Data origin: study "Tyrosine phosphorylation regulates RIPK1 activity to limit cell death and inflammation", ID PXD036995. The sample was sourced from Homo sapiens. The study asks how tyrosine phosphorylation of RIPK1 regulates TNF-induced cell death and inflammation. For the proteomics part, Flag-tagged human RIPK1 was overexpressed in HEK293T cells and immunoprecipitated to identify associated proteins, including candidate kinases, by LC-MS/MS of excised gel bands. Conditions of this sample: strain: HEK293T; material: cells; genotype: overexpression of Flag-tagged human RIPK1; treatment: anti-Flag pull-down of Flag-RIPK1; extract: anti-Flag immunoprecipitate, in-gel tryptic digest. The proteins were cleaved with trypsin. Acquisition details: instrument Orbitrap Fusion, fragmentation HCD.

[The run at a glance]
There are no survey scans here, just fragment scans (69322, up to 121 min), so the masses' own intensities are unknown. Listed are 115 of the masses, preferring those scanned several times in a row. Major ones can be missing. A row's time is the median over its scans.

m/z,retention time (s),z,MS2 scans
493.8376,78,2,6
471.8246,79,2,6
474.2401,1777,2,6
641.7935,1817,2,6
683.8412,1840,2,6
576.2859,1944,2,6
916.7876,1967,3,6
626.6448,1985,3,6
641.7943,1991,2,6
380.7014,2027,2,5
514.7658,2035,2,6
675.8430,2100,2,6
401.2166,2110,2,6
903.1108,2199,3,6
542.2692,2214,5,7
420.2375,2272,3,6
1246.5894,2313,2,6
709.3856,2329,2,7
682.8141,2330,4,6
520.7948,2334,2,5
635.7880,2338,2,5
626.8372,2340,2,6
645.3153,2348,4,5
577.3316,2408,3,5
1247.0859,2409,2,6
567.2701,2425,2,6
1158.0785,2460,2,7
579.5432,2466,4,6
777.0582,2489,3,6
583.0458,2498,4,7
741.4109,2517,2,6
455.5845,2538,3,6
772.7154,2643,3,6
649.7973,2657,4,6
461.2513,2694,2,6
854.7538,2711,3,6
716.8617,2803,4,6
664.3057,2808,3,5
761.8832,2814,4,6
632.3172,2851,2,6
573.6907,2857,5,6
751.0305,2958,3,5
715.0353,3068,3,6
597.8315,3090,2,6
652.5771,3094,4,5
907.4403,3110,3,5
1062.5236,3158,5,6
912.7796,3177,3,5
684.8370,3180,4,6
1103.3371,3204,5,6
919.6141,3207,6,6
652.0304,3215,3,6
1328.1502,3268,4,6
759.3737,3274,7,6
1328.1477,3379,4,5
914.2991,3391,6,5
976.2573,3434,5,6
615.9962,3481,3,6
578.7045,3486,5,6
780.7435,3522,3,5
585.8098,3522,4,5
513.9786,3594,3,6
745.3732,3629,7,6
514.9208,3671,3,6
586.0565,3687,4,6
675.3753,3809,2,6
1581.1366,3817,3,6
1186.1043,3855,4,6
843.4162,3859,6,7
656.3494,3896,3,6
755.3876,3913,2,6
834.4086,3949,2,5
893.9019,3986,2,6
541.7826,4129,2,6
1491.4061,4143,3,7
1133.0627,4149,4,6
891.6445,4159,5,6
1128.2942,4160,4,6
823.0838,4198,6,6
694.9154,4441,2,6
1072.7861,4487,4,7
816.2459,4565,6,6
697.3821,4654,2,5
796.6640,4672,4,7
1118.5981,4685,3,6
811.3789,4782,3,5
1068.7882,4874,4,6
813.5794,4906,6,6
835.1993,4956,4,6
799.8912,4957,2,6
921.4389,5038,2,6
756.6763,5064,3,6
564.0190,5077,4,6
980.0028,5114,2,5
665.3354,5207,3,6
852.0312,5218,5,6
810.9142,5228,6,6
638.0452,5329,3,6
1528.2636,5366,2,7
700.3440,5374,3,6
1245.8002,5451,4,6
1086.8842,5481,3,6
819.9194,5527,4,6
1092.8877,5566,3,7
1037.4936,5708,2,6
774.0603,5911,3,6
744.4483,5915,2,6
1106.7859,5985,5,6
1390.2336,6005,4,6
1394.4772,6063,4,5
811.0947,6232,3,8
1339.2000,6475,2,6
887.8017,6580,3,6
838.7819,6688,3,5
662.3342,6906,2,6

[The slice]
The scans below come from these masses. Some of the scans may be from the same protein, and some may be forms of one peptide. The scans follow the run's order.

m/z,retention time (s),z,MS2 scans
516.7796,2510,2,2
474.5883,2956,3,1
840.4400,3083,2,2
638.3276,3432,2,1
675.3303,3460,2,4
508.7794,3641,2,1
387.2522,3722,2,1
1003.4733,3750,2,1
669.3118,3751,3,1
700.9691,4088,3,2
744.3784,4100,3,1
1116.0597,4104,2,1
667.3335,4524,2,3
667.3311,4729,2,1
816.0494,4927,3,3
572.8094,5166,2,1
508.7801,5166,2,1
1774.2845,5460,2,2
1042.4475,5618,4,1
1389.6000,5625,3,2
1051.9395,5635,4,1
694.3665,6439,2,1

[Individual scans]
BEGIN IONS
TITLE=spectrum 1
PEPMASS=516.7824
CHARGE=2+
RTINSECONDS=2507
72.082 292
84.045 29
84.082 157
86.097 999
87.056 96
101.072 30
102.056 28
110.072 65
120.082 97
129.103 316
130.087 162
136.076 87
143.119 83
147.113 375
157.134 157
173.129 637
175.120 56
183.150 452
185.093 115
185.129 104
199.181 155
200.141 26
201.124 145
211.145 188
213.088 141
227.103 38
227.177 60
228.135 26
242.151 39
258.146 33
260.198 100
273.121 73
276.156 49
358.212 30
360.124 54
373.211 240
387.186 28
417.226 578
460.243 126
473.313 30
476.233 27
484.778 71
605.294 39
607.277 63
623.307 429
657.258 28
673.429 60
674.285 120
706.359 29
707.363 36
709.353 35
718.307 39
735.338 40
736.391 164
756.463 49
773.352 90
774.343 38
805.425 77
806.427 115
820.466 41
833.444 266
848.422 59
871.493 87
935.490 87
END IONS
What each peak is:
147.11,y1 +K
260.20,y2 +I
473.31,y4 +NV
673.43,y6 +SL
820.47,y7 +M[Oxidation]
935.49,y8 +D
213.09,b2 +PD
360.12,b3 +M[Oxidation]
674.29,b6 +SLN
773.35,b7 +V
129.10,y1-H2O
130.09,y1-NH3
756.46,y7-CH4SO
871.49,y8-CH4SO
657.26,b6-NH3
709.35,b7-CH4SO
185.09,a2
484.78,parent-CH4SO^2
72.08,immonium V
84.08,immonium K-NH3
86.10,immonium L/I
87.06,immonium N
Call: PDM[Oxidation]SLNVIK (confidence 90%)
From: Receptor-interacting serine/threonine-protein kinase 1 (RIPK1, Q13546)

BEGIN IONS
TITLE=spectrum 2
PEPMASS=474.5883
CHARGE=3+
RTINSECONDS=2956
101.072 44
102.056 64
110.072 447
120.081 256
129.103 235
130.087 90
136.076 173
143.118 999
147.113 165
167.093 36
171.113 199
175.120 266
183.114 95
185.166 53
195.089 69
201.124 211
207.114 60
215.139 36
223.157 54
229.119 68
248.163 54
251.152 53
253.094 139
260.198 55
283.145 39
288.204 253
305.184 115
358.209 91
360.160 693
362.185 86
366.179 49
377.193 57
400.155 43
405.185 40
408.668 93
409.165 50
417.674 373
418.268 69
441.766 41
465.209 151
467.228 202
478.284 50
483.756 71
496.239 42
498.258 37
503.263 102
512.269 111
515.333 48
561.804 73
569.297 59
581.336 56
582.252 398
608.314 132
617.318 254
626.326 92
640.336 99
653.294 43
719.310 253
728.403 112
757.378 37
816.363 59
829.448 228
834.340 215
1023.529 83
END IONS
What each peak is:
147.11,y1 +K
248.16,y2 +T
305.18,y3 +G
418.27,y4 +L
581.34,y5 +Y
728.40,y6 +F
829.45,y7 +T
483.76,y8^2 +H
1023.53,y9 +G
512.27,y9^2
561.80,y10^2 +V
626.33,y11^2 +E
171.11,b2 +GI
129.10,y1-H2O
130.09,y1-NH3
201.12,y4-NH3^2
503.26,y9-H2O^2
617.32,y11-H2O^2
143.12,a2
167.09,GH-CO internal
195.09,GH internal
229.12,EV internal
102.06,immonium E
110.07,immonium H
120.08,immonium F
136.08,immonium Y
Call: GIEVGHTFYLGTK (confidence 99%)
From: Probable proline--tRNA ligase, mitochondrial (PARS2, Q7L3T8)

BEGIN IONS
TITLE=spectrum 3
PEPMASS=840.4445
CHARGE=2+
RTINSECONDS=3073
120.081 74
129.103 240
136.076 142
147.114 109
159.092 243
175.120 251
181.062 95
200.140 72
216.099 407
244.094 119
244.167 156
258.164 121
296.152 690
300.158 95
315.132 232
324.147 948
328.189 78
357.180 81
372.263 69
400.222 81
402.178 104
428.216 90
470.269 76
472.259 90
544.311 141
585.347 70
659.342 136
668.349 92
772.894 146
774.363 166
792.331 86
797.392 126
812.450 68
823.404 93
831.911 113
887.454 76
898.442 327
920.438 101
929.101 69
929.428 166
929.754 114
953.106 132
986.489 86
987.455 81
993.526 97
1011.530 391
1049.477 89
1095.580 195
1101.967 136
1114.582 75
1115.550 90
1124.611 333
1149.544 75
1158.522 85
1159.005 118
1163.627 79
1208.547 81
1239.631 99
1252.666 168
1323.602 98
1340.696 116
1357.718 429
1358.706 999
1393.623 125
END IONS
What each peak is:
175.12,y1 +R
668.35,y5
797.39,y6 +E
898.44,y7 +T
1011.53,y8 +L
1124.61,y9 +L
1252.67,y10 +Q
315.13,b3 +AEN
428.22,b4 +L
400.22,a4
357.18,ENL internal
Call: AENLQLLTENELHR (confidence 99%)
From: Protein HEXIM1 (HEXIM1, O94992)

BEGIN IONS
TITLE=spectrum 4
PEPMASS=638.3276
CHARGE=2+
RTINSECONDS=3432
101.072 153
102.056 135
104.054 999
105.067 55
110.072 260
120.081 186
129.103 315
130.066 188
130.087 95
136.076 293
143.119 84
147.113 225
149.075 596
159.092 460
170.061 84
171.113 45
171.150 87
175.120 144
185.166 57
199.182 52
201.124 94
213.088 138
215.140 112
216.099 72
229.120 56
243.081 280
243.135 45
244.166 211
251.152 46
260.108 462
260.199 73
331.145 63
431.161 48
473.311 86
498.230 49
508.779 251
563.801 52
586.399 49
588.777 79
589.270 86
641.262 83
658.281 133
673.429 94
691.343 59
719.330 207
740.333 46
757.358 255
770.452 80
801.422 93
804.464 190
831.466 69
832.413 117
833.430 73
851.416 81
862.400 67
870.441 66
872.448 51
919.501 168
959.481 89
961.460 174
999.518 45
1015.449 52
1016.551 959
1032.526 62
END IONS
Against scan 1, this peptide measures about 243.09 Da heavier. Shared peaks include scan 1's y1, y2, y4 and y6.
What each peak is:
147.11,y1 +K
260.20,y2 +I
473.31,y4 +NV
586.40,y5 +L
673.43,y6 +S
804.46,y7 +M
919.50,y8 +D
1016.55,y9 +P
508.78,y9^2
260.11,b2 +MQ
129.10,y1-H2O
130.09,y1-NH3
999.52,y9-NH3
563.80,y10-H2O^2
243.08,b2-NH3
431.16,PDMS internal
101.07,immonium Q
104.05,immonium M
Call: MQPDMSLNVIK (confidence 99%)
From: Receptor-interacting serine/threonine-protein kinase 1 (RIPK1, Q13546)

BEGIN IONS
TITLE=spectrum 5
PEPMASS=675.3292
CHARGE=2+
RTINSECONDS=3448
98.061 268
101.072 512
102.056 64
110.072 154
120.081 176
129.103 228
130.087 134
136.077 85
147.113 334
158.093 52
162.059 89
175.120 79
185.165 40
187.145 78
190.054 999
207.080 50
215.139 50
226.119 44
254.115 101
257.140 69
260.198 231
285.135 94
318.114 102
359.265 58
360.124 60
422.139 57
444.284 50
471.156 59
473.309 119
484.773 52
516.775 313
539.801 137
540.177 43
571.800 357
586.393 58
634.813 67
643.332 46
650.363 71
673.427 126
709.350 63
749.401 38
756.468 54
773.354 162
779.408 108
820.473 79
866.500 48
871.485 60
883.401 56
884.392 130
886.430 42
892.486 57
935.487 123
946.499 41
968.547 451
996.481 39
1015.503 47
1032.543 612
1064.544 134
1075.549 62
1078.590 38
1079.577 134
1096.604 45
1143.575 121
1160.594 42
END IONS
Relative to scan 4, the neutral mass is about 74.00 Da heavier. Shared peaks include that scan's y1, y2, y4, y5 and y6.
What each peak is:
147.11,y1 +K
260.20,y2 +I
359.27,y3 +V
473.31,y4 +N
586.39,y5 +L
673.43,y6 +S
820.47,y7 +M[Oxidation]
935.49,y8 +D
1032.54,y9 +P
516.78,y9^2
1160.59,y10 +Q
190.05,b1 +[Acetyl]-M[Oxidation]
318.11,b2 +Q
129.10,y1-H2O
130.09,y1-NH3
756.47,y7-CH4SO
968.55,y9-CH4SO
484.77,y9-CH4SO^2
1096.60,y10-CH4SO
1143.58,y10-NH3
571.80,y10-H2O^2
254.12,b2-CH4SO
162.06,a1
643.33,parent-CH4SO^2
226.12,QP internal
360.12,PDM[Oxidation] internal
101.07,immonium Q
Call: [Acetyl]-M[Oxidation]QPDM[Oxidation]SLNVIK (confidence 99%)
From: Receptor-interacting serine/threonine-protein kinase 1 (RIPK1, Q13546)

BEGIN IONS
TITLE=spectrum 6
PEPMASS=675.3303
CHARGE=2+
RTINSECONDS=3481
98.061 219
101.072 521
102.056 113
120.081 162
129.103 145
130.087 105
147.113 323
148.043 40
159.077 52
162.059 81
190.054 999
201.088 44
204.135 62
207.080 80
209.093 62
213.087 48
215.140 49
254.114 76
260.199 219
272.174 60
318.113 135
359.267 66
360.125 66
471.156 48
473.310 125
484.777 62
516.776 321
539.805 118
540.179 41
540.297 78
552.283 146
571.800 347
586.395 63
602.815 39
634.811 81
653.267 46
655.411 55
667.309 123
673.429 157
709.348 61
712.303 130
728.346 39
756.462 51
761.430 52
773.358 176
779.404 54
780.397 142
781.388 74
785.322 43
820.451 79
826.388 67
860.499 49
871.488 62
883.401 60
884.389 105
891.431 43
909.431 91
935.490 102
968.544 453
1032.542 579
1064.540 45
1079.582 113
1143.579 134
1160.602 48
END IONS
The same precursor as scan 5. The peaks in common include scan 5's y3, y4, y5, y6, y8, y9, y9^2 and y10.
What each peak is:
147.11,y1 +K
260.20,y2 +I
359.27,y3 +V
473.31,y4 +N
586.40,y5 +L
673.43,y6 +S
935.49,y8 +DM[Oxidation]
1032.54,y9 +P
516.78,y9^2
1160.60,y10 +Q
190.05,b1 +[Acetyl]-M[Oxidation]
318.11,b2 +Q
129.10,y1-H2O
130.09,y1-NH3
655.41,y6-H2O
756.46,y7-CH4SO
871.49,y8-CH4SO
968.54,y9-CH4SO
484.78,y9-CH4SO^2
1143.58,y10-NH3
571.80,y10-H2O^2
254.11,b2-CH4SO
162.06,a1
213.09,PD internal
360.13,PDM[Oxidation] internal
101.07,immonium Q
Call: [Acetyl]-M[Oxidation]QPDM[Oxidation]SLNVIK (confidence 99%)
From: Receptor-interacting serine/threonine-protein kinase 1 (RIPK1, Q13546)
Probably co-isolated: M[Oxidation]KSSDFLESAELDSGGFGK [z=3] - y2 204.14, y6 552.28, y7 667.31, b6 712.30, y8 780.40, y9 909.43

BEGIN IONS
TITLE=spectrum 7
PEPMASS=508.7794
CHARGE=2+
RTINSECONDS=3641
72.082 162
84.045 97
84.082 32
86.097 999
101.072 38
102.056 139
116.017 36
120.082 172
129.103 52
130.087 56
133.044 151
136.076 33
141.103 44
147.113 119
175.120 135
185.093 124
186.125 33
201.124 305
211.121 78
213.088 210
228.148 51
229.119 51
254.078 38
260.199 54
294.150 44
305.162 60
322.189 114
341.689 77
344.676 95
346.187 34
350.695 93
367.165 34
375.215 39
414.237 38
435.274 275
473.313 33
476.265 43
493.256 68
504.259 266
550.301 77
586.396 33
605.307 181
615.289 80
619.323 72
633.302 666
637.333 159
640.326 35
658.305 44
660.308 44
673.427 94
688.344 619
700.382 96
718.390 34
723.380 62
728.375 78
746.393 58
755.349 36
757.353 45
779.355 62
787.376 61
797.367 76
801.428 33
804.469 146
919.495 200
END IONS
Compared with scan 1, this peptide measures about 16.01 Da lighter. Shared peaks include that scan's b2, y1, y2, y4 and y6. Moved by the same mass: scan 1's b7 to 757.35, y7 to 804.47, y8 to 919.50.
What each peak is:
147.11,y1 +K
260.20,y2 +I
473.31,y4 +NV
586.40,y5 +L
673.43,y6 +S
804.47,y7 +M
919.50,y8 +D
213.09,b2 +PD
757.35,b7
129.10,y1-H2O
130.09,y1-NH3
185.09,a2
414.24,SLNV internal
72.08,immonium V
84.08,immonium K-NH3
86.10,immonium L/I
Call: PDMSLNVIK (confidence 99%)
From: Receptor-interacting serine/threonine-protein kinase 1 (RIPK1, Q13546)

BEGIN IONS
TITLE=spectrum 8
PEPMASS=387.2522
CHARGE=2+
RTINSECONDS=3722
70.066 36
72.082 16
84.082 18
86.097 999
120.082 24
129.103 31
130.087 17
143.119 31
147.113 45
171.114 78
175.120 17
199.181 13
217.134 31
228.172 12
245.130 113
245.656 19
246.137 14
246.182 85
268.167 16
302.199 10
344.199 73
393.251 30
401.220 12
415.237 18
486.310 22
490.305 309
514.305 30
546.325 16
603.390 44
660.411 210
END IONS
What each peak is:
147.11,y1 +K
246.18,y2 +V
393.25,y3 +F
490.31,y4 +P
245.66,y4^2
603.39,y5 +L
302.20,y5^2
660.41,y6 +G
171.11,b2 +LG
129.10,y1-H2O
130.09,y1-NH3
228.17,y2-H2O
143.12,a2
217.13,PF-CO internal
245.13,PF internal
268.17,GLP internal
344.20,PFV internal
415.24,GLPF internal
70.07,immonium P
72.08,immonium V
84.08,immonium K-NH3
86.10,immonium L/I
120.08,immonium F
Call: LGLPFVK (confidence 99%)
From: Probable proline--tRNA ligase, mitochondrial (PARS2, Q7L3T8)

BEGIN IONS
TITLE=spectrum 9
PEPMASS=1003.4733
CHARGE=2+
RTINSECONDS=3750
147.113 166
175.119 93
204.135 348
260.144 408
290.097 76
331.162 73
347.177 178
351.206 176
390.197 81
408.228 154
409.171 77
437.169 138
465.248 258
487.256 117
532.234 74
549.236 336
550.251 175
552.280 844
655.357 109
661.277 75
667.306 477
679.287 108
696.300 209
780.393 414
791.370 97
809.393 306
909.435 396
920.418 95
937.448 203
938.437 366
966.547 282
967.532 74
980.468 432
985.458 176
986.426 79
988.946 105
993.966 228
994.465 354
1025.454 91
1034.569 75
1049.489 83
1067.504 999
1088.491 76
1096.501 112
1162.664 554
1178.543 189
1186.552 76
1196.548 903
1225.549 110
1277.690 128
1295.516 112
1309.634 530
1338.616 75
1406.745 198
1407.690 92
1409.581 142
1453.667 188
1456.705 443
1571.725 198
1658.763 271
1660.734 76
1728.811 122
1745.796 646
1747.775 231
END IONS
What each peak is:
147.11,y1 +K
204.14,y2 +G
351.21,y3 +F
408.23,y4 +G
465.25,y5 +G
552.28,y6 +S
667.31,y7 +D
780.39,y8 +L
909.44,y9 +E
980.47,y10 +A
1067.50,y11 +S
1196.55,y12 +E
1309.63,y13 +L
1456.71,y14 +F
1571.73,y15 +D
1658.76,y16 +S
1745.80,y17 +S
937.45,y18^2 +K
260.14,b2 +MK
347.18,b3 +S
549.24,b5 +SD
696.30,b6 +F
809.39,b7 +L
938.44,b8 +E
1096.50,b10 +SA
1225.55,b11 +E
1453.67,b13 +LD
1049.49,y11-H2O
1178.54,y12-H2O
920.42,b8-H2O
993.97,parent-H2O^2
994.47,parent-NH3^2
437.17,SSDF internal
Call: MKSSDFLESAELDSGGFGK with an M+1 precursor (confidence 99%)
From: Receptor-interacting serine/threonine-protein kinase 1 (RIPK1, Q13546)

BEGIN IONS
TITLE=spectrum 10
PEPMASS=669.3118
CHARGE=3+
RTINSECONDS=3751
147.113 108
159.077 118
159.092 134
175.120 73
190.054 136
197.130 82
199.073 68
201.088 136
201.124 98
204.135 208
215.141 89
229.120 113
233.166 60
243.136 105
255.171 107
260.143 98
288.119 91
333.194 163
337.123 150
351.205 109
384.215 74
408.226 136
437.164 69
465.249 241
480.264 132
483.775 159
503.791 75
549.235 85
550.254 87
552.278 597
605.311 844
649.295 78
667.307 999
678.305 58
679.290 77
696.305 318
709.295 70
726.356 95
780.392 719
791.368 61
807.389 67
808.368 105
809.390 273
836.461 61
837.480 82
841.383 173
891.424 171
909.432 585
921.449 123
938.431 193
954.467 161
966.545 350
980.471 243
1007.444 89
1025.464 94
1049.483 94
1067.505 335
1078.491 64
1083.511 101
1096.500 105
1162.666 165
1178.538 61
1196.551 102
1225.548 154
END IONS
What each peak is:
147.11,y1 +K
204.14,y2 +G
351.21,y3 +F
408.23,y4 +G
465.25,y5 +G
552.28,y6 +S
667.31,y7 +D
780.39,y8 +L
909.43,y9 +E
980.47,y10 +A
1067.51,y11 +S
1196.55,y12 +E
260.14,b2 +MK
549.24,b5 +SSD
696.31,b6 +F
809.39,b7 +L
938.43,b8 +E
1025.46,b9 +S
1096.50,b10 +A
1225.55,b11 +E
333.19,y3-H2O
649.30,y7-H2O
891.42,y9-H2O
1049.48,y11-H2O
1178.54,y12-H2O
1007.44,b9-H2O
1078.49,b10-H2O
159.08,SA internal
201.09,AE internal
201.12,LD-CO internal
215.14,LE-CO internal
229.12,LD internal
243.14,LE internal
288.12,ESA internal
Call: MKSSDFLESAELDSGGFGK with an M+1 precursor (confidence 90%)
From: Receptor-interacting serine/threonine-protein kinase 1 (RIPK1, Q13546)

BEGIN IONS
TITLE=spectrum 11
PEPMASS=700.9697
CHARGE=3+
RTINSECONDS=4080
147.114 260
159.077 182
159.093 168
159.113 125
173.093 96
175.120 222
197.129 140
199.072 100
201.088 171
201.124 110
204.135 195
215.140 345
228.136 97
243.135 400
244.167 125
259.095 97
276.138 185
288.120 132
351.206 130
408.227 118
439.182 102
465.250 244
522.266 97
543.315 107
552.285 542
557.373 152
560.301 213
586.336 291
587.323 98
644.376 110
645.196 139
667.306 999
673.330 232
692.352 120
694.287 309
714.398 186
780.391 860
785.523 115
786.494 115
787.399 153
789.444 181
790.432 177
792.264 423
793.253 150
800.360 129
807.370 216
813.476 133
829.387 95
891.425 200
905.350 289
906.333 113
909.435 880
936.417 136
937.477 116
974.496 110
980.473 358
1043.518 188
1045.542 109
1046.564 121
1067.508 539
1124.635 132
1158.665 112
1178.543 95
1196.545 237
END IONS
What each peak is:
147.11,y1 +K
204.14,y2 +G
351.21,y3 +F
408.23,y4 +G
465.25,y5 +G
552.29,y6 +S
667.31,y7 +D
780.39,y8 +L
909.44,y9 +E
980.47,y10 +A
1067.51,y11 +S
1196.55,y12 +E
276.14,b2 +M[Oxidation]K
645.20,b5 +S[Phospho]SD
792.26,b6 +F
905.35,b7 +L
891.43,y9-H2O
1178.54,y12-H2O
694.29,b6-H3PO4
807.37,b7-H3PO4
936.42,b8-H3PO4
159.08,SA internal
173.09,AE-CO internal
201.09,AE internal
215.14,LE-CO internal
243.14,LE internal
288.12,ESA internal
Call: M[Oxidation]KS[Phospho]SDFLESAELDSGGFGK (confidence 65%); else M[Oxidation]KSS[Phospho]DFLESAELDSGGFGK (confidence 35%)
From: Receptor-interacting serine/threonine-protein kinase 1 (RIPK1, Q13546)

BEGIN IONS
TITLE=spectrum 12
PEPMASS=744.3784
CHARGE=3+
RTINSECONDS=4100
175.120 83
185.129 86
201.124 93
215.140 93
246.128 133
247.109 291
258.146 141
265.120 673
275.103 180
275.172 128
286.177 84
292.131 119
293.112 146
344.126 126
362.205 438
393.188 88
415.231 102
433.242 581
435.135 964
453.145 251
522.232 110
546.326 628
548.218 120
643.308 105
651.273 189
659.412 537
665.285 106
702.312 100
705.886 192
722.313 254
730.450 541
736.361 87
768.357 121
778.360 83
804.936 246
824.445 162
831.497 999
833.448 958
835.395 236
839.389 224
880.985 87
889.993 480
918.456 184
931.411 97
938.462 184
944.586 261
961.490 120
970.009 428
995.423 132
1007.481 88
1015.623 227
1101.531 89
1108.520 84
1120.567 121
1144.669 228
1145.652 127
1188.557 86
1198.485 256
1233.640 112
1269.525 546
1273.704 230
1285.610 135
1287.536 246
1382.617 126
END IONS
What each peak is:
275.17,y2 +QK
362.21,y3 +S
433.24,y4 +A
546.33,y5 +I
659.41,y6 +L
730.45,y7 +A
831.50,y8 +T
944.59,y9 +I
1015.62,y10 +A
1144.67,y11 +E
1273.70,y12 +E
705.89,y13^2 +H
804.94,y15^2 +PT
833.45,y16^2 +G
889.99,y17^2 +L
970.01,y18^2 +C[Carbamidomethyl]
293.11,b2 +EY
453.15,b3 +C[Carbamidomethyl]
1287.54,b11
258.15,y2-NH3
415.23,y4-H2O
824.45,y16-H2O^2
880.99,y17-H2O^2
961.49,y18-NH3^2
275.10,b2-H2O
435.14,b3-H2O
548.22,b4-H2O
1198.49,b10-H2O
1269.53,b11-H2O
1382.62,b12-H2O
265.12,a2
185.13,AI internal
215.14,IT internal
286.18,AIT internal
393.19,GPTH internal
Call: EYC[Carbamidomethyl]LGPTHEEAITALIASQK (confidence 99%)
From: Probable proline--tRNA ligase, mitochondrial (PARS2, Q7L3T8)

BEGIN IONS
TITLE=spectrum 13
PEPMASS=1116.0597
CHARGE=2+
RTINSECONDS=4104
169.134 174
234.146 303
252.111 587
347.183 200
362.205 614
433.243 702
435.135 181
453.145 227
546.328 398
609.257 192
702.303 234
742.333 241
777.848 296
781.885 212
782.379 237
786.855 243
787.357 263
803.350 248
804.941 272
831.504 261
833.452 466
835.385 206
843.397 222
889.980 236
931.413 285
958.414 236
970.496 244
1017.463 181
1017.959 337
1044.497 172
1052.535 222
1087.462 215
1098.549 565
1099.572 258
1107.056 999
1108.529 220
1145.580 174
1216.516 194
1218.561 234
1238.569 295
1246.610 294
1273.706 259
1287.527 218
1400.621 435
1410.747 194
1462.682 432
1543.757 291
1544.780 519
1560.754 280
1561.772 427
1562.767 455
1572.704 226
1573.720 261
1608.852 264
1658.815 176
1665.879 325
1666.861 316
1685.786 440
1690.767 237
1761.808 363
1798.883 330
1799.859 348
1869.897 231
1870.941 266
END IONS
Same neutral mass as scan 12, in a different charge state and at about the same time. The peaks in common include that scan's y3, y4, y5, y8, y12, y15^2, y16^2 and y17^2.
What each peak is:
362.21,y3 +SQK
433.24,y4 +A
546.33,y5 +I
831.50,y8 +TAL
1273.71,y12
1410.75,y13 +H
1608.85,y15 +PT
804.94,y15^2
1665.88,y16 +G
833.45,y16^2
889.98,y17^2 +L
453.15,b3 +EYC[Carbamidomethyl]
958.41,b8
1087.46,b9 +E
1216.52,b10 +E
1287.53,b11 +A
1400.62,b12 +I
1572.70,b14 +TA
786.86,b14^2
1685.79,b15 +L
843.40,b15^2
1798.88,b16 +I
1869.90,b17 +A
435.14,b3-H2O
702.30,b6-H2O
803.35,b7-H2O
742.33,b13-H2O^2
777.85,b14-H2O^2
1107.06,parent-H2O^2
787.36,b14^2 iso1
1573.72,b14 iso1
Call: EYC[Carbamidomethyl]LGPTHEEAITALIASQK (confidence 99%)
From: Probable proline--tRNA ligase, mitochondrial (PARS2, Q7L3T8)

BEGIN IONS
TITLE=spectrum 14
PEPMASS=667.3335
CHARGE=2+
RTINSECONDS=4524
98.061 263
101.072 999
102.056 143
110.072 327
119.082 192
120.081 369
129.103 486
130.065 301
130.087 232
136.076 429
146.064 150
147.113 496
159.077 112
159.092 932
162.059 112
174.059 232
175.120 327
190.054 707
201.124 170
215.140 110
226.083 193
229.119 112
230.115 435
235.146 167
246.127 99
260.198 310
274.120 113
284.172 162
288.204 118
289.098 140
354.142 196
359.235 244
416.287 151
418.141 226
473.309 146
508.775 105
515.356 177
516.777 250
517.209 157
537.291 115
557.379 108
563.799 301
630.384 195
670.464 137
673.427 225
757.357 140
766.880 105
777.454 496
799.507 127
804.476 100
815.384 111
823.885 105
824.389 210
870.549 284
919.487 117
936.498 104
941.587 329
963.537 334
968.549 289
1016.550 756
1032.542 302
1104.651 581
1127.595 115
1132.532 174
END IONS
Relative to scan 5, this peptide measures about 15.99 Da lighter. The peaks in common include scan 5's b1, y1, y2, y4 and y6. Shifted by that mass, divided by the ion's charge: that scan's y7 to 804.48, y8 to 919.49, y9 to 1016.55, y9^2 to 508.78.
What each peak is:
147.11,y1 +K
260.20,y2 +I
473.31,y4 +NV
673.43,y6 +SL
804.48,y7 +M
919.49,y8 +D
1016.55,y9 +P
508.78,y9^2
190.05,b1 +[Acetyl]-M[Oxidation]
129.10,y1-H2O
130.09,y1-NH3
563.80,y10-H2O^2
162.06,a1
101.07,immonium Q
Call: [Acetyl]-M[Oxidation]QPDMSLNVIK (confidence 99%)
From: Receptor-interacting serine/threonine-protein kinase 1 (RIPK1, Q13546)
Probably co-isolated: ENQWFDVGVIK [z=2] - y4 416.29, y5 515.36, y6 630.38, y7 777.45, y8 963.54

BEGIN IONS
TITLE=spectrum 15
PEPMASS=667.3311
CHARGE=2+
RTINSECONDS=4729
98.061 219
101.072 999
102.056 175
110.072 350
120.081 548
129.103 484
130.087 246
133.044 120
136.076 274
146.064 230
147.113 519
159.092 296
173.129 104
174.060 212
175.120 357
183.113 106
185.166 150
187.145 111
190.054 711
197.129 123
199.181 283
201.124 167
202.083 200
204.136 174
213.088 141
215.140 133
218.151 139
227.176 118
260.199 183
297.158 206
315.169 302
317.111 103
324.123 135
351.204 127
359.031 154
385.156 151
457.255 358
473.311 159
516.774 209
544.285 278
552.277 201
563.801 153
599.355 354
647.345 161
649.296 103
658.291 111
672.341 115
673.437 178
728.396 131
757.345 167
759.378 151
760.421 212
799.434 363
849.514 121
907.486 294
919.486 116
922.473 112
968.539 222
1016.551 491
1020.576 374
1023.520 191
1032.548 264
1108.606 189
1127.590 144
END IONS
The same precursor as scan 14, but 3 min later. Shared peaks include scan 14's b1, y1, y2, y4, y6, y8 and y9.
What each peak is:
147.11,y1 +K
260.20,y2 +I
473.31,y4 +NV
673.44,y6 +SL
919.49,y8 +DM
1016.55,y9 +P
190.05,b1 +[Acetyl]-M[Oxidation]
129.10,y1-H2O
130.09,y1-NH3
1127.59,y10-NH3
563.80,y10-H2O^2
101.07,immonium Q
Call: [Acetyl]-M[Oxidation]QPDMSLNVIK (confidence 90%); else [Acetyl]-MQPDM[Oxidation]SLNVIK (confidence 5%)
From: Receptor-interacting serine/threonine-protein kinase 1 (RIPK1, Q13546)

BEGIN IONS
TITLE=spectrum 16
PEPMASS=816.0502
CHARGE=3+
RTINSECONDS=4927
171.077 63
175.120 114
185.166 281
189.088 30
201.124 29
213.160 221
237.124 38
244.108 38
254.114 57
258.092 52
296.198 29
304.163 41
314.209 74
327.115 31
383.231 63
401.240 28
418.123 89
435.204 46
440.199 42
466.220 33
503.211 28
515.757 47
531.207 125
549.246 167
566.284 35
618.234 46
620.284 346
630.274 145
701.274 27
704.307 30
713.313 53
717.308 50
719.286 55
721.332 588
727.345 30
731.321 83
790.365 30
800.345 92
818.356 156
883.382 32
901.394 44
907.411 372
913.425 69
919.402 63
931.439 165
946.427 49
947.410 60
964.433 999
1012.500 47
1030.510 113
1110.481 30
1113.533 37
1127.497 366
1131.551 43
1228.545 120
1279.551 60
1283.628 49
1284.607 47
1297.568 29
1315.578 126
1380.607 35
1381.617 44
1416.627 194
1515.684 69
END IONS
What each peak is:
175.12,y1 +R
304.16,y2 +E
435.20,y3 +M
549.25,y4 +N
620.28,y5 +A
721.33,y6 +T
907.41,y7 +W
964.43,y8 +G
1127.50,y9 +Y
1228.55,y10 +T
1315.58,y11 +S
1416.63,y12 +T
1515.68,y13 +V
213.16,b2 +LV
314.21,b3 +T
401.24,b4 +S
818.36,b7 +PC[Carbamidomethyl]C[Carbamidomethyl]
931.44,b8 +I
1030.51,b9 +V
1131.55,b10 +T
704.31,y6-NH3
946.43,y8-H2O
947.41,y8-NH3
1110.48,y9-NH3
1297.57,y11-H2O
296.20,b3-H2O
383.23,b4-H2O
800.35,b7-H2O
913.43,b8-H2O
1012.50,b9-H2O
185.17,a2
790.37,a7
171.08,TS-H2O internal
189.09,TS internal
201.12,VT internal
244.11,GW internal
258.09,PC[Carbamidomethyl] internal
418.12,PC[Carbamidomethyl]C[Carbamidomethyl] internal
531.21,PC[Carbamidomethyl]C[Carbamidomethyl]I internal
630.27,PC[Carbamidomethyl]C[Carbamidomethyl]IV internal
731.32,PC[Carbamidomethyl]C[Carbamidomethyl]IVT internal
Call: LVTSPC[Carbamidomethyl]C[Carbamidomethyl]IVTSTYGWTANMER (confidence 99%)
From: Heat shock protein HSP 90-alpha (HSP90AA1, P07900)

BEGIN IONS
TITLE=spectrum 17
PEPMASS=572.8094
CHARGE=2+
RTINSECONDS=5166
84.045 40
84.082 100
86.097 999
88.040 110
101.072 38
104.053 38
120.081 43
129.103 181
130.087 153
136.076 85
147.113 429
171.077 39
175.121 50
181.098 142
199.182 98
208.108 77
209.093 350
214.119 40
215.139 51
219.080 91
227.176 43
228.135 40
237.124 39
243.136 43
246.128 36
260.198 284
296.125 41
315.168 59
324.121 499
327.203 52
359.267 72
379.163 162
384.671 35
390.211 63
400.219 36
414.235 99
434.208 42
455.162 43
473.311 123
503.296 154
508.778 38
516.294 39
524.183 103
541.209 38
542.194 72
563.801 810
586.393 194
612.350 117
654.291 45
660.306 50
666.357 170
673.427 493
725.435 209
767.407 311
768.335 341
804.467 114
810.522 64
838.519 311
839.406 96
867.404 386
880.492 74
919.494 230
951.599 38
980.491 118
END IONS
Relative to scan 7, this peptide measures about 128.06 Da heavier. The peaks in common include that scan's y1, y2, y4, y5, y6, y7 and y8.
What each peak is:
147.11,y1 +K
260.20,y2 +I
359.27,y3 +V
473.31,y4 +N
586.39,y5 +L
673.43,y6 +S
804.47,y7 +M
919.49,y8 +D
508.78,y9^2 +P
129.10,y1-H2O
130.09,y1-NH3
208.11,b2-H2O
209.09,b2-NH3
324.12,b3-NH3
455.16,b4-NH3
541.21,b5-H2O
542.19,b5-NH3
654.29,b6-H2O
768.34,b7-H2O
867.40,b8-H2O
980.49,b9-H2O
101.07,a1
563.80,parent-H2O^2
214.12,NV internal
219.08,MS internal
315.17,SLN internal
327.20,LNV internal
414.24,SLNV internal
84.05,immonium Q-NH3
84.08,immonium K-NH3
86.10,immonium L/I
88.04,immonium D
104.05,immonium M
Call: QPDMSLNVIK (confidence 99%)
From: Receptor-interacting serine/threonine-protein kinase 1 (RIPK1, Q13546)
Probably co-isolated: INRLDLLITYLNTR [z=3] - y1 175.12, b2 228.14, y3 390.21, y4 503.30, b5 612.35, y5 666.36, b6 725.44, y6 767.41, b7 838.52, y7 880.49, b8 951.60

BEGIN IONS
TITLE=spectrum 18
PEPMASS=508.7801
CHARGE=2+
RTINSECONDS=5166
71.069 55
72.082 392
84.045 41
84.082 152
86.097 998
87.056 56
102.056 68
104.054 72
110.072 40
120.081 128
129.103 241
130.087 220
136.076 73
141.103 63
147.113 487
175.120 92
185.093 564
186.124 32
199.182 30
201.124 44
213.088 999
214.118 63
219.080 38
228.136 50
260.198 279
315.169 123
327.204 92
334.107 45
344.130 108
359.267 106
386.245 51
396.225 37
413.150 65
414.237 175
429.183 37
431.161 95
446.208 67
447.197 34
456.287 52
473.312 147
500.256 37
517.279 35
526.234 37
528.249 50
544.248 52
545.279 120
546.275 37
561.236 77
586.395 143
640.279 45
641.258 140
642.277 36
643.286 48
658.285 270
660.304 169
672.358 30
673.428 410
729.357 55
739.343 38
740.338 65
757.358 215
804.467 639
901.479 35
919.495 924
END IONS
The same precursor as scan 7, but 25 min later. Recurring here: scan 7's b7, y1, y2, y4, y5, y6, y7 and y8.
What each peak is:
147.11,y1 +K
260.20,y2 +I
359.27,y3 +V
473.31,y4 +N
586.40,y5 +L
673.43,y6 +S
804.47,y7 +M
919.50,y8 +D
213.09,b2 +PD
344.13,b3 +M
431.16,b4 +S
544.25,b5 +L
658.29,b6 +N
757.36,b7 +V
129.10,y1-H2O
130.09,y1-NH3
456.29,y4-NH3
901.48,y8-H2O
413.15,b4-H2O
526.23,b5-H2O
640.28,b6-H2O
641.26,b6-NH3
739.34,b7-H2O
740.34,b7-NH3
185.09,a2
186.12,NV-CO internal
201.12,SL internal
214.12,NV internal
219.08,MS internal
228.14,LN internal
315.17,SLN internal
327.20,LNV internal
334.11,DMS internal
414.24,SLNV internal
446.21,MSLN internal
72.08,immonium V
84.08,immonium K-NH3
86.10,immonium L/I
87.06,immonium N
104.05,immonium M
Call: PDMSLNVIK (confidence 99%)
From: Receptor-interacting serine/threonine-protein kinase 1 (RIPK1, Q13546)

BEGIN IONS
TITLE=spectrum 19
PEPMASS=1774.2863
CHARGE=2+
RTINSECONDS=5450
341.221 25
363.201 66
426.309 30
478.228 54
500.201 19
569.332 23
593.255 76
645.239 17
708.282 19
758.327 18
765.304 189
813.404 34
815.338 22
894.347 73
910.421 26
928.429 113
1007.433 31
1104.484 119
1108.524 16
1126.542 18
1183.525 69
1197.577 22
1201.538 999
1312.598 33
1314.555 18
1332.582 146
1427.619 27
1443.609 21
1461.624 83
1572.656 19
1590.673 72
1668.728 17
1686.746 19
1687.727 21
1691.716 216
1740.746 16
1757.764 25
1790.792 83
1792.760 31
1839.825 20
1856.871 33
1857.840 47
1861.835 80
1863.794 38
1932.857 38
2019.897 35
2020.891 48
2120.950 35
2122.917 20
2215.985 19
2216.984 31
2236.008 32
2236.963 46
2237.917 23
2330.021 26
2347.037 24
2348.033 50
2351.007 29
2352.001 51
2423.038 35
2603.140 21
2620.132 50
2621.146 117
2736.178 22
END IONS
What each peak is:
363.20,y3 +TSR
478.23,y4 +D
593.26,y5 +D
708.28,y6 +D
765.30,y7 +G
894.35,y8 +E
1007.43,y9 +L
1104.48,y10 +P
1201.54,y11 +P
1332.58,y12 +M
1461.62,y13 +E
1590.67,y14 +E
1691.72,y15 +T
1790.79,y16 +V
1861.84,y17 +A
1932.86,y18 +A
2019.90,y19 +S
2120.95,y20 +T
2351.01,y22 +DD
2620.13,y25 +PTA
341.22,b4
569.33,b6 +ID
813.40,b8 +ED
928.43,b9 +D
1126.54,b11 +PT
1197.58,b12 +A
1312.60,b13 +D
1427.62,b14 +D
1686.75,b17 +TSA
1757.76,b18 +A
1856.87,b19 +V
2215.99,b22 +TEE
2347.04,b23 +M
1183.53,y11-H2O
1314.56,y12-H2O
1443.61,y13-H2O
1572.66,y14-H2O
910.42,b9-H2O
1108.52,b11-H2O
1668.73,b17-H2O
500.20,PTADD internal
2020.89,y19 iso1
2216.98,b22 iso1
2348.03,b23 iso1
2352.00,y22 iso1
2621.15,y25 iso1
Call: LGLGIDEDDPTADDTSAAVTEEMPPLEGDDDTSR (confidence 99%)
From: Heat shock protein HSP 90-alpha (HSP90AA1, P07900)

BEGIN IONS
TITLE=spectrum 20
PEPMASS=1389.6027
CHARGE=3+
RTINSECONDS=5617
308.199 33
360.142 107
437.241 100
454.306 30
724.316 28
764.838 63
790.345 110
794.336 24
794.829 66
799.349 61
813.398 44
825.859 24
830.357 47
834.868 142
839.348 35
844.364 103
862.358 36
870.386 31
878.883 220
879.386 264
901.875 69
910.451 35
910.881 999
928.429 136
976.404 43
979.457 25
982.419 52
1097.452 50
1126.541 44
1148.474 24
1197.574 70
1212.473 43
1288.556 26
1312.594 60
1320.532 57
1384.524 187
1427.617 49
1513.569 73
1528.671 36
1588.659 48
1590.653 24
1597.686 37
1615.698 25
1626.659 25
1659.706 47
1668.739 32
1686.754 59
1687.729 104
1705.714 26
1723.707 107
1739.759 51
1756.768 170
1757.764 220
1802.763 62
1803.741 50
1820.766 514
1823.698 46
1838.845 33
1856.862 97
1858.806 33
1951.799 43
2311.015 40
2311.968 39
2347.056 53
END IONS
Against scan 19, this peptide measures about 619.23 Da heavier. Shared peaks include scan 19's b11, b12, b13, b14, b17, b18, b19 and b23. Moved by the same mass: scan 19's y3 to 982.42 (y8 here), y4 to 1097.45 (y9 here), y5 to 1212.47 (y10 here), y7 to 1384.52 (y12 here), y8 to 1513.57 (y13 here).
What each peak is:
794.34,y6
982.42,y8 +TS
1097.45,y9 +D
1212.47,y10 +D
1384.52,y12 +GD
1513.57,y13 +E
1626.66,y14 +L
1723.71,y15 +P
862.36,y15^2
1820.77,y16 +P
910.88,y16^2
1951.80,y17 +M
976.40,y17^2
454.31,b5
813.40,b8 +DED
928.43,b9 +D
1126.54,b11 +PT
1197.57,b12 +A
1312.59,b13 +D
1427.62,b14 +D
1528.67,b15 +T
1615.70,b16 +S
1686.75,b17 +A
1757.76,b18 +A
1856.86,b19 +V
2347.06,b23
1148.47,y10-CH4SO
1320.53,y12-CH4SO
1659.71,y15-CH4SO
1705.71,y15-H2O
830.36,y15-CH4SO^2
1802.76,y16-H2O
1803.74,y16-NH3
878.88,y16-CH4SO^2
901.88,y16-H2O^2
1597.69,b16-H2O
1668.74,b17-H2O
1739.76,b18-H2O
1838.85,b19-H2O
1756.77,b34-NH3^2
308.20,PPL internal
360.14,TEE internal
437.24,PPLE internal
879.39,y16-CH4SO^2 iso1
Call: LGLGIDEDDPTADDTSAAVTEEMPPLEGDDDTSRM[Oxidation]EEVD (confidence 99%)
From: Heat shock protein HSP 90-alpha (HSP90AA1, P07900)

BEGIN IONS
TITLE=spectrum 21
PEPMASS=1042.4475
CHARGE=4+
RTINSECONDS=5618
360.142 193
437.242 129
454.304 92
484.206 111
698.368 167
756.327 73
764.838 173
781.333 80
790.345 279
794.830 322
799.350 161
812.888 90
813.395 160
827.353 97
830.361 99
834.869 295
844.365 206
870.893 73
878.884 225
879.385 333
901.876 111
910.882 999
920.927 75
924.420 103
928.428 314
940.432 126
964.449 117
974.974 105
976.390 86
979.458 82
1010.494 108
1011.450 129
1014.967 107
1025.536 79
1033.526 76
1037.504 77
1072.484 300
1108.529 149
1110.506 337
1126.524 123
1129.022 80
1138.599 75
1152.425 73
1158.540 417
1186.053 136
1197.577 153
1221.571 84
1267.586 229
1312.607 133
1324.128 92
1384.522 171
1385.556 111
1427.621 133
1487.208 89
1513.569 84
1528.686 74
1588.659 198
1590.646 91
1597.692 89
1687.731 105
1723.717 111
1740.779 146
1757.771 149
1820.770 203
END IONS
Same neutral mass as scan 20, in a different charge state and at about the same time. The peaks in common include that scan's b15, b18, y12, y13, y15, y16, y16^2 and y17^2.
What each peak is:
1384.52,y12
1513.57,y13 +E
1723.72,y15 +PL
1820.77,y16 +P
910.88,y16^2
976.39,y17^2 +M
454.30,b5
698.37,b7 +DE
813.40,b8 +D
928.43,b9 +D
1126.52,b11 +PT
1197.58,b12 +A
1312.61,b13 +D
1427.62,b14 +D
1528.69,b15 +T
1757.77,b18 +SAA
878.88,y16-CH4SO^2
901.88,y16-H2O^2
1108.53,b11-H2O
1597.69,b16-H2O
360.14,TEE internal
437.24,PPLE internal
879.39,y16-CH4SO^2 iso1
Call: LGLGIDEDDPTADDTSAAVTEEMPPLEGDDDTSRM[Oxidation]EEVD (confidence 90%)
From: Heat shock protein HSP 90-alpha (HSP90AA1, P07900)

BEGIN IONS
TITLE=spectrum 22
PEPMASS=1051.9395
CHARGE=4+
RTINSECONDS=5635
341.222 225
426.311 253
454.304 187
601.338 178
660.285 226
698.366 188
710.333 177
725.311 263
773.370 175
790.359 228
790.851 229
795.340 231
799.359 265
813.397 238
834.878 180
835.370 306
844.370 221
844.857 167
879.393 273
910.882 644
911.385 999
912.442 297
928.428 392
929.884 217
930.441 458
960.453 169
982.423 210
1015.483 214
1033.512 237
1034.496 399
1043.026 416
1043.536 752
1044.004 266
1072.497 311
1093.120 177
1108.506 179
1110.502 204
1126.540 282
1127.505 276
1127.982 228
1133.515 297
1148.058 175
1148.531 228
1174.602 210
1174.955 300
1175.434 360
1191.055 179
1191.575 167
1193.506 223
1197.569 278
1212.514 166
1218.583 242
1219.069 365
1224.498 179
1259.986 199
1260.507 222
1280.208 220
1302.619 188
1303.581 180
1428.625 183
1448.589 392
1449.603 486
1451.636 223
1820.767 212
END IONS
What each peak is:
982.42,y8
1820.77,y16
910.88,y16^2
1174.96,y20^2
1224.50,y21^2 +V
1259.99,y22^2 +A
341.22,b4
454.30,b5 +I
698.37,b7 +DE
813.40,b8 +D
928.43,b9 +D
1126.54,b11 +PT
1197.57,b12 +A
1108.51,b11-H2O
426.31,a5
911.39,y16^2 iso1
Call: LGLGIDEDDPTADDTSAAVTEEMPPLEGDDDTSRM[Oxidation]EEVD and a potassium ion in place of a proton (+37.956 Da), position not fixed by the fragments (confidence 40%)
From: Heat shock protein HSP 90-alpha (HSP90AA1, P07900), if the peptide is right

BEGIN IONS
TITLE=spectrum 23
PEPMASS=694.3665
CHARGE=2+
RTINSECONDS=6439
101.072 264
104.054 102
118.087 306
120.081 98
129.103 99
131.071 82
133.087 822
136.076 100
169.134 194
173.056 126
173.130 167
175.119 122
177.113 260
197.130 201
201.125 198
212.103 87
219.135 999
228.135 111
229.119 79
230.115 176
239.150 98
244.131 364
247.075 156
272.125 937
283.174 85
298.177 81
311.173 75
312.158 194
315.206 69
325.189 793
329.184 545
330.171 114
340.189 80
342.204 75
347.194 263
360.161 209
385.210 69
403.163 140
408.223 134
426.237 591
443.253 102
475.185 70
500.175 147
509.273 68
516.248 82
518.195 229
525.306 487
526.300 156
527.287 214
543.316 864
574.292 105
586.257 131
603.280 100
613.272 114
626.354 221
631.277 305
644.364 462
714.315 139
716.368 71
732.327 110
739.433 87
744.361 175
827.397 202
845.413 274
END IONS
What each peak is:
118.09,y1 +V
219.14,y2 +T
347.19,y3 +Q
543.32,y5 +PV
644.36,y6 +T
173.06,b2 +DG
272.13,b3 +V
403.16,b4 +M
518.20,b5 +D
631.28,b6 +L
744.36,b7 +L
845.41,b8 +T
201.13,y2-H2O
329.18,y3-H2O
330.17,y3-NH3
525.31,y5-H2O
626.35,y6-H2O
739.43,y7-H2O
613.27,b6-H2O
827.40,b8-H2O
244.13,a3
603.28,a6
716.37,a7
169.13,PV-CO internal
197.13,PV internal
212.10,QT-H2O internal
228.14,VQ internal
229.12,DL internal
230.12,QT internal
247.08,MD internal
298.18,TPV internal
325.19,PVQ internal
342.20,DLL internal
360.16,MDL internal
426.24,TPVQ internal
443.25,DLLT internal
101.07,immonium Q
104.05,immonium M
Call: DGVMDLLTPVQTV (confidence 99%)
From: Probable proline--tRNA ligase, mitochondrial (PARS2, Q7L3T8)

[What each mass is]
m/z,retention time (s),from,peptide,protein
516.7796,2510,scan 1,PDM[Oxidation]SLNVIK,RIPK1
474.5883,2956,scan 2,GIEVGHTFYLGTK,PARS2
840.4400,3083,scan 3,AENLQLLTENELHR,HEXIM1
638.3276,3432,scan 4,MQPDMSLNVIK,RIPK1
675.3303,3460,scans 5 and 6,[Acetyl]-M[Oxidation]QPDM[Oxidation]SLNVIK,RIPK1
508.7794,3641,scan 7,PDMSLNVIK,RIPK1
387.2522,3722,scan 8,LGLPFVK,PARS2
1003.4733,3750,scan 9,MKSSDFLESAELDSGGFGK with an M+1 precursor,RIPK1
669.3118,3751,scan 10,MKSSDFLESAELDSGGFGK with an M+1 precursor,RIPK1
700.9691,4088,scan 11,M[Oxidation]KS[Phospho]SDFLESAELDSGGFGK (site uncertain),RIPK1
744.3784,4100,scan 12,EYC[Carbamidomethyl]LGPTHEEAITALIASQK,PARS2
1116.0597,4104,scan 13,EYC[Carbamidomethyl]LGPTHEEAITALIASQK,PARS2
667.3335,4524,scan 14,[Acetyl]-M[Oxidation]QPDMSLNVIK,RIPK1
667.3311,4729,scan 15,[Acetyl]-M[Oxidation]QPDMSLNVIK (site uncertain),RIPK1
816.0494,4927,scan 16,LVTSPC[Carbamidomethyl]C[Carbamidomethyl]IVTSTYGWTANMER,HSP90AA1
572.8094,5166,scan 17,QPDMSLNVIK,RIPK1
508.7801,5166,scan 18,PDMSLNVIK,RIPK1
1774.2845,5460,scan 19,LGLGIDEDDPTADDTSAAVTEEMPPLEGDDDTSR,HSP90AA1
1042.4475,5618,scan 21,LGLGIDEDDPTADDTSAAVTEEMPPLEGDDDTSRM[Oxidation]EEVD,HSP90AA1
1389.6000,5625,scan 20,LGLGIDEDDPTADDTSAAVTEEMPPLEGDDDTSRM[Oxidation]EEVD,HSP90AA1
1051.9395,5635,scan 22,"LGLGIDEDDPTADDTSAAVTEEMPPLEGDDDTSRM[Oxidation]EEVD and a potassium ion in place of a proton (+37.956 Da), position not fixed by the fragments (only a guess)","HSP90AA1, if the peptide is right"
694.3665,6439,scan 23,DGVMDLLTPVQTV,PARS2

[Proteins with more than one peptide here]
- Scans 1, 4, 5, 6, 7, 9, 10, 11, 14, 15, 17 and 18: 4 peptides of Receptor-interacting serine/threonine-protein kinase 1 (RIPK1, Q13546). These scans cover residues 1-30 of its 671 residues.
- Scans 2, 8, 12, 13 and 23: 4 peptides of Probable proline--tRNA ligase, mitochondrial (PARS2, Q7L3T8). These scans cover residues 151-170, 237-243, 304-316 and 463-475 of its 475 residues.
- Scans 16, 19, 20 and 21: 3 peptides of Heat shock protein HSP 90-alpha (HSP90AA1, P07900). These scans cover residues 592-612 and 694-732 of its 732 residues. Scan 22 may belong here too.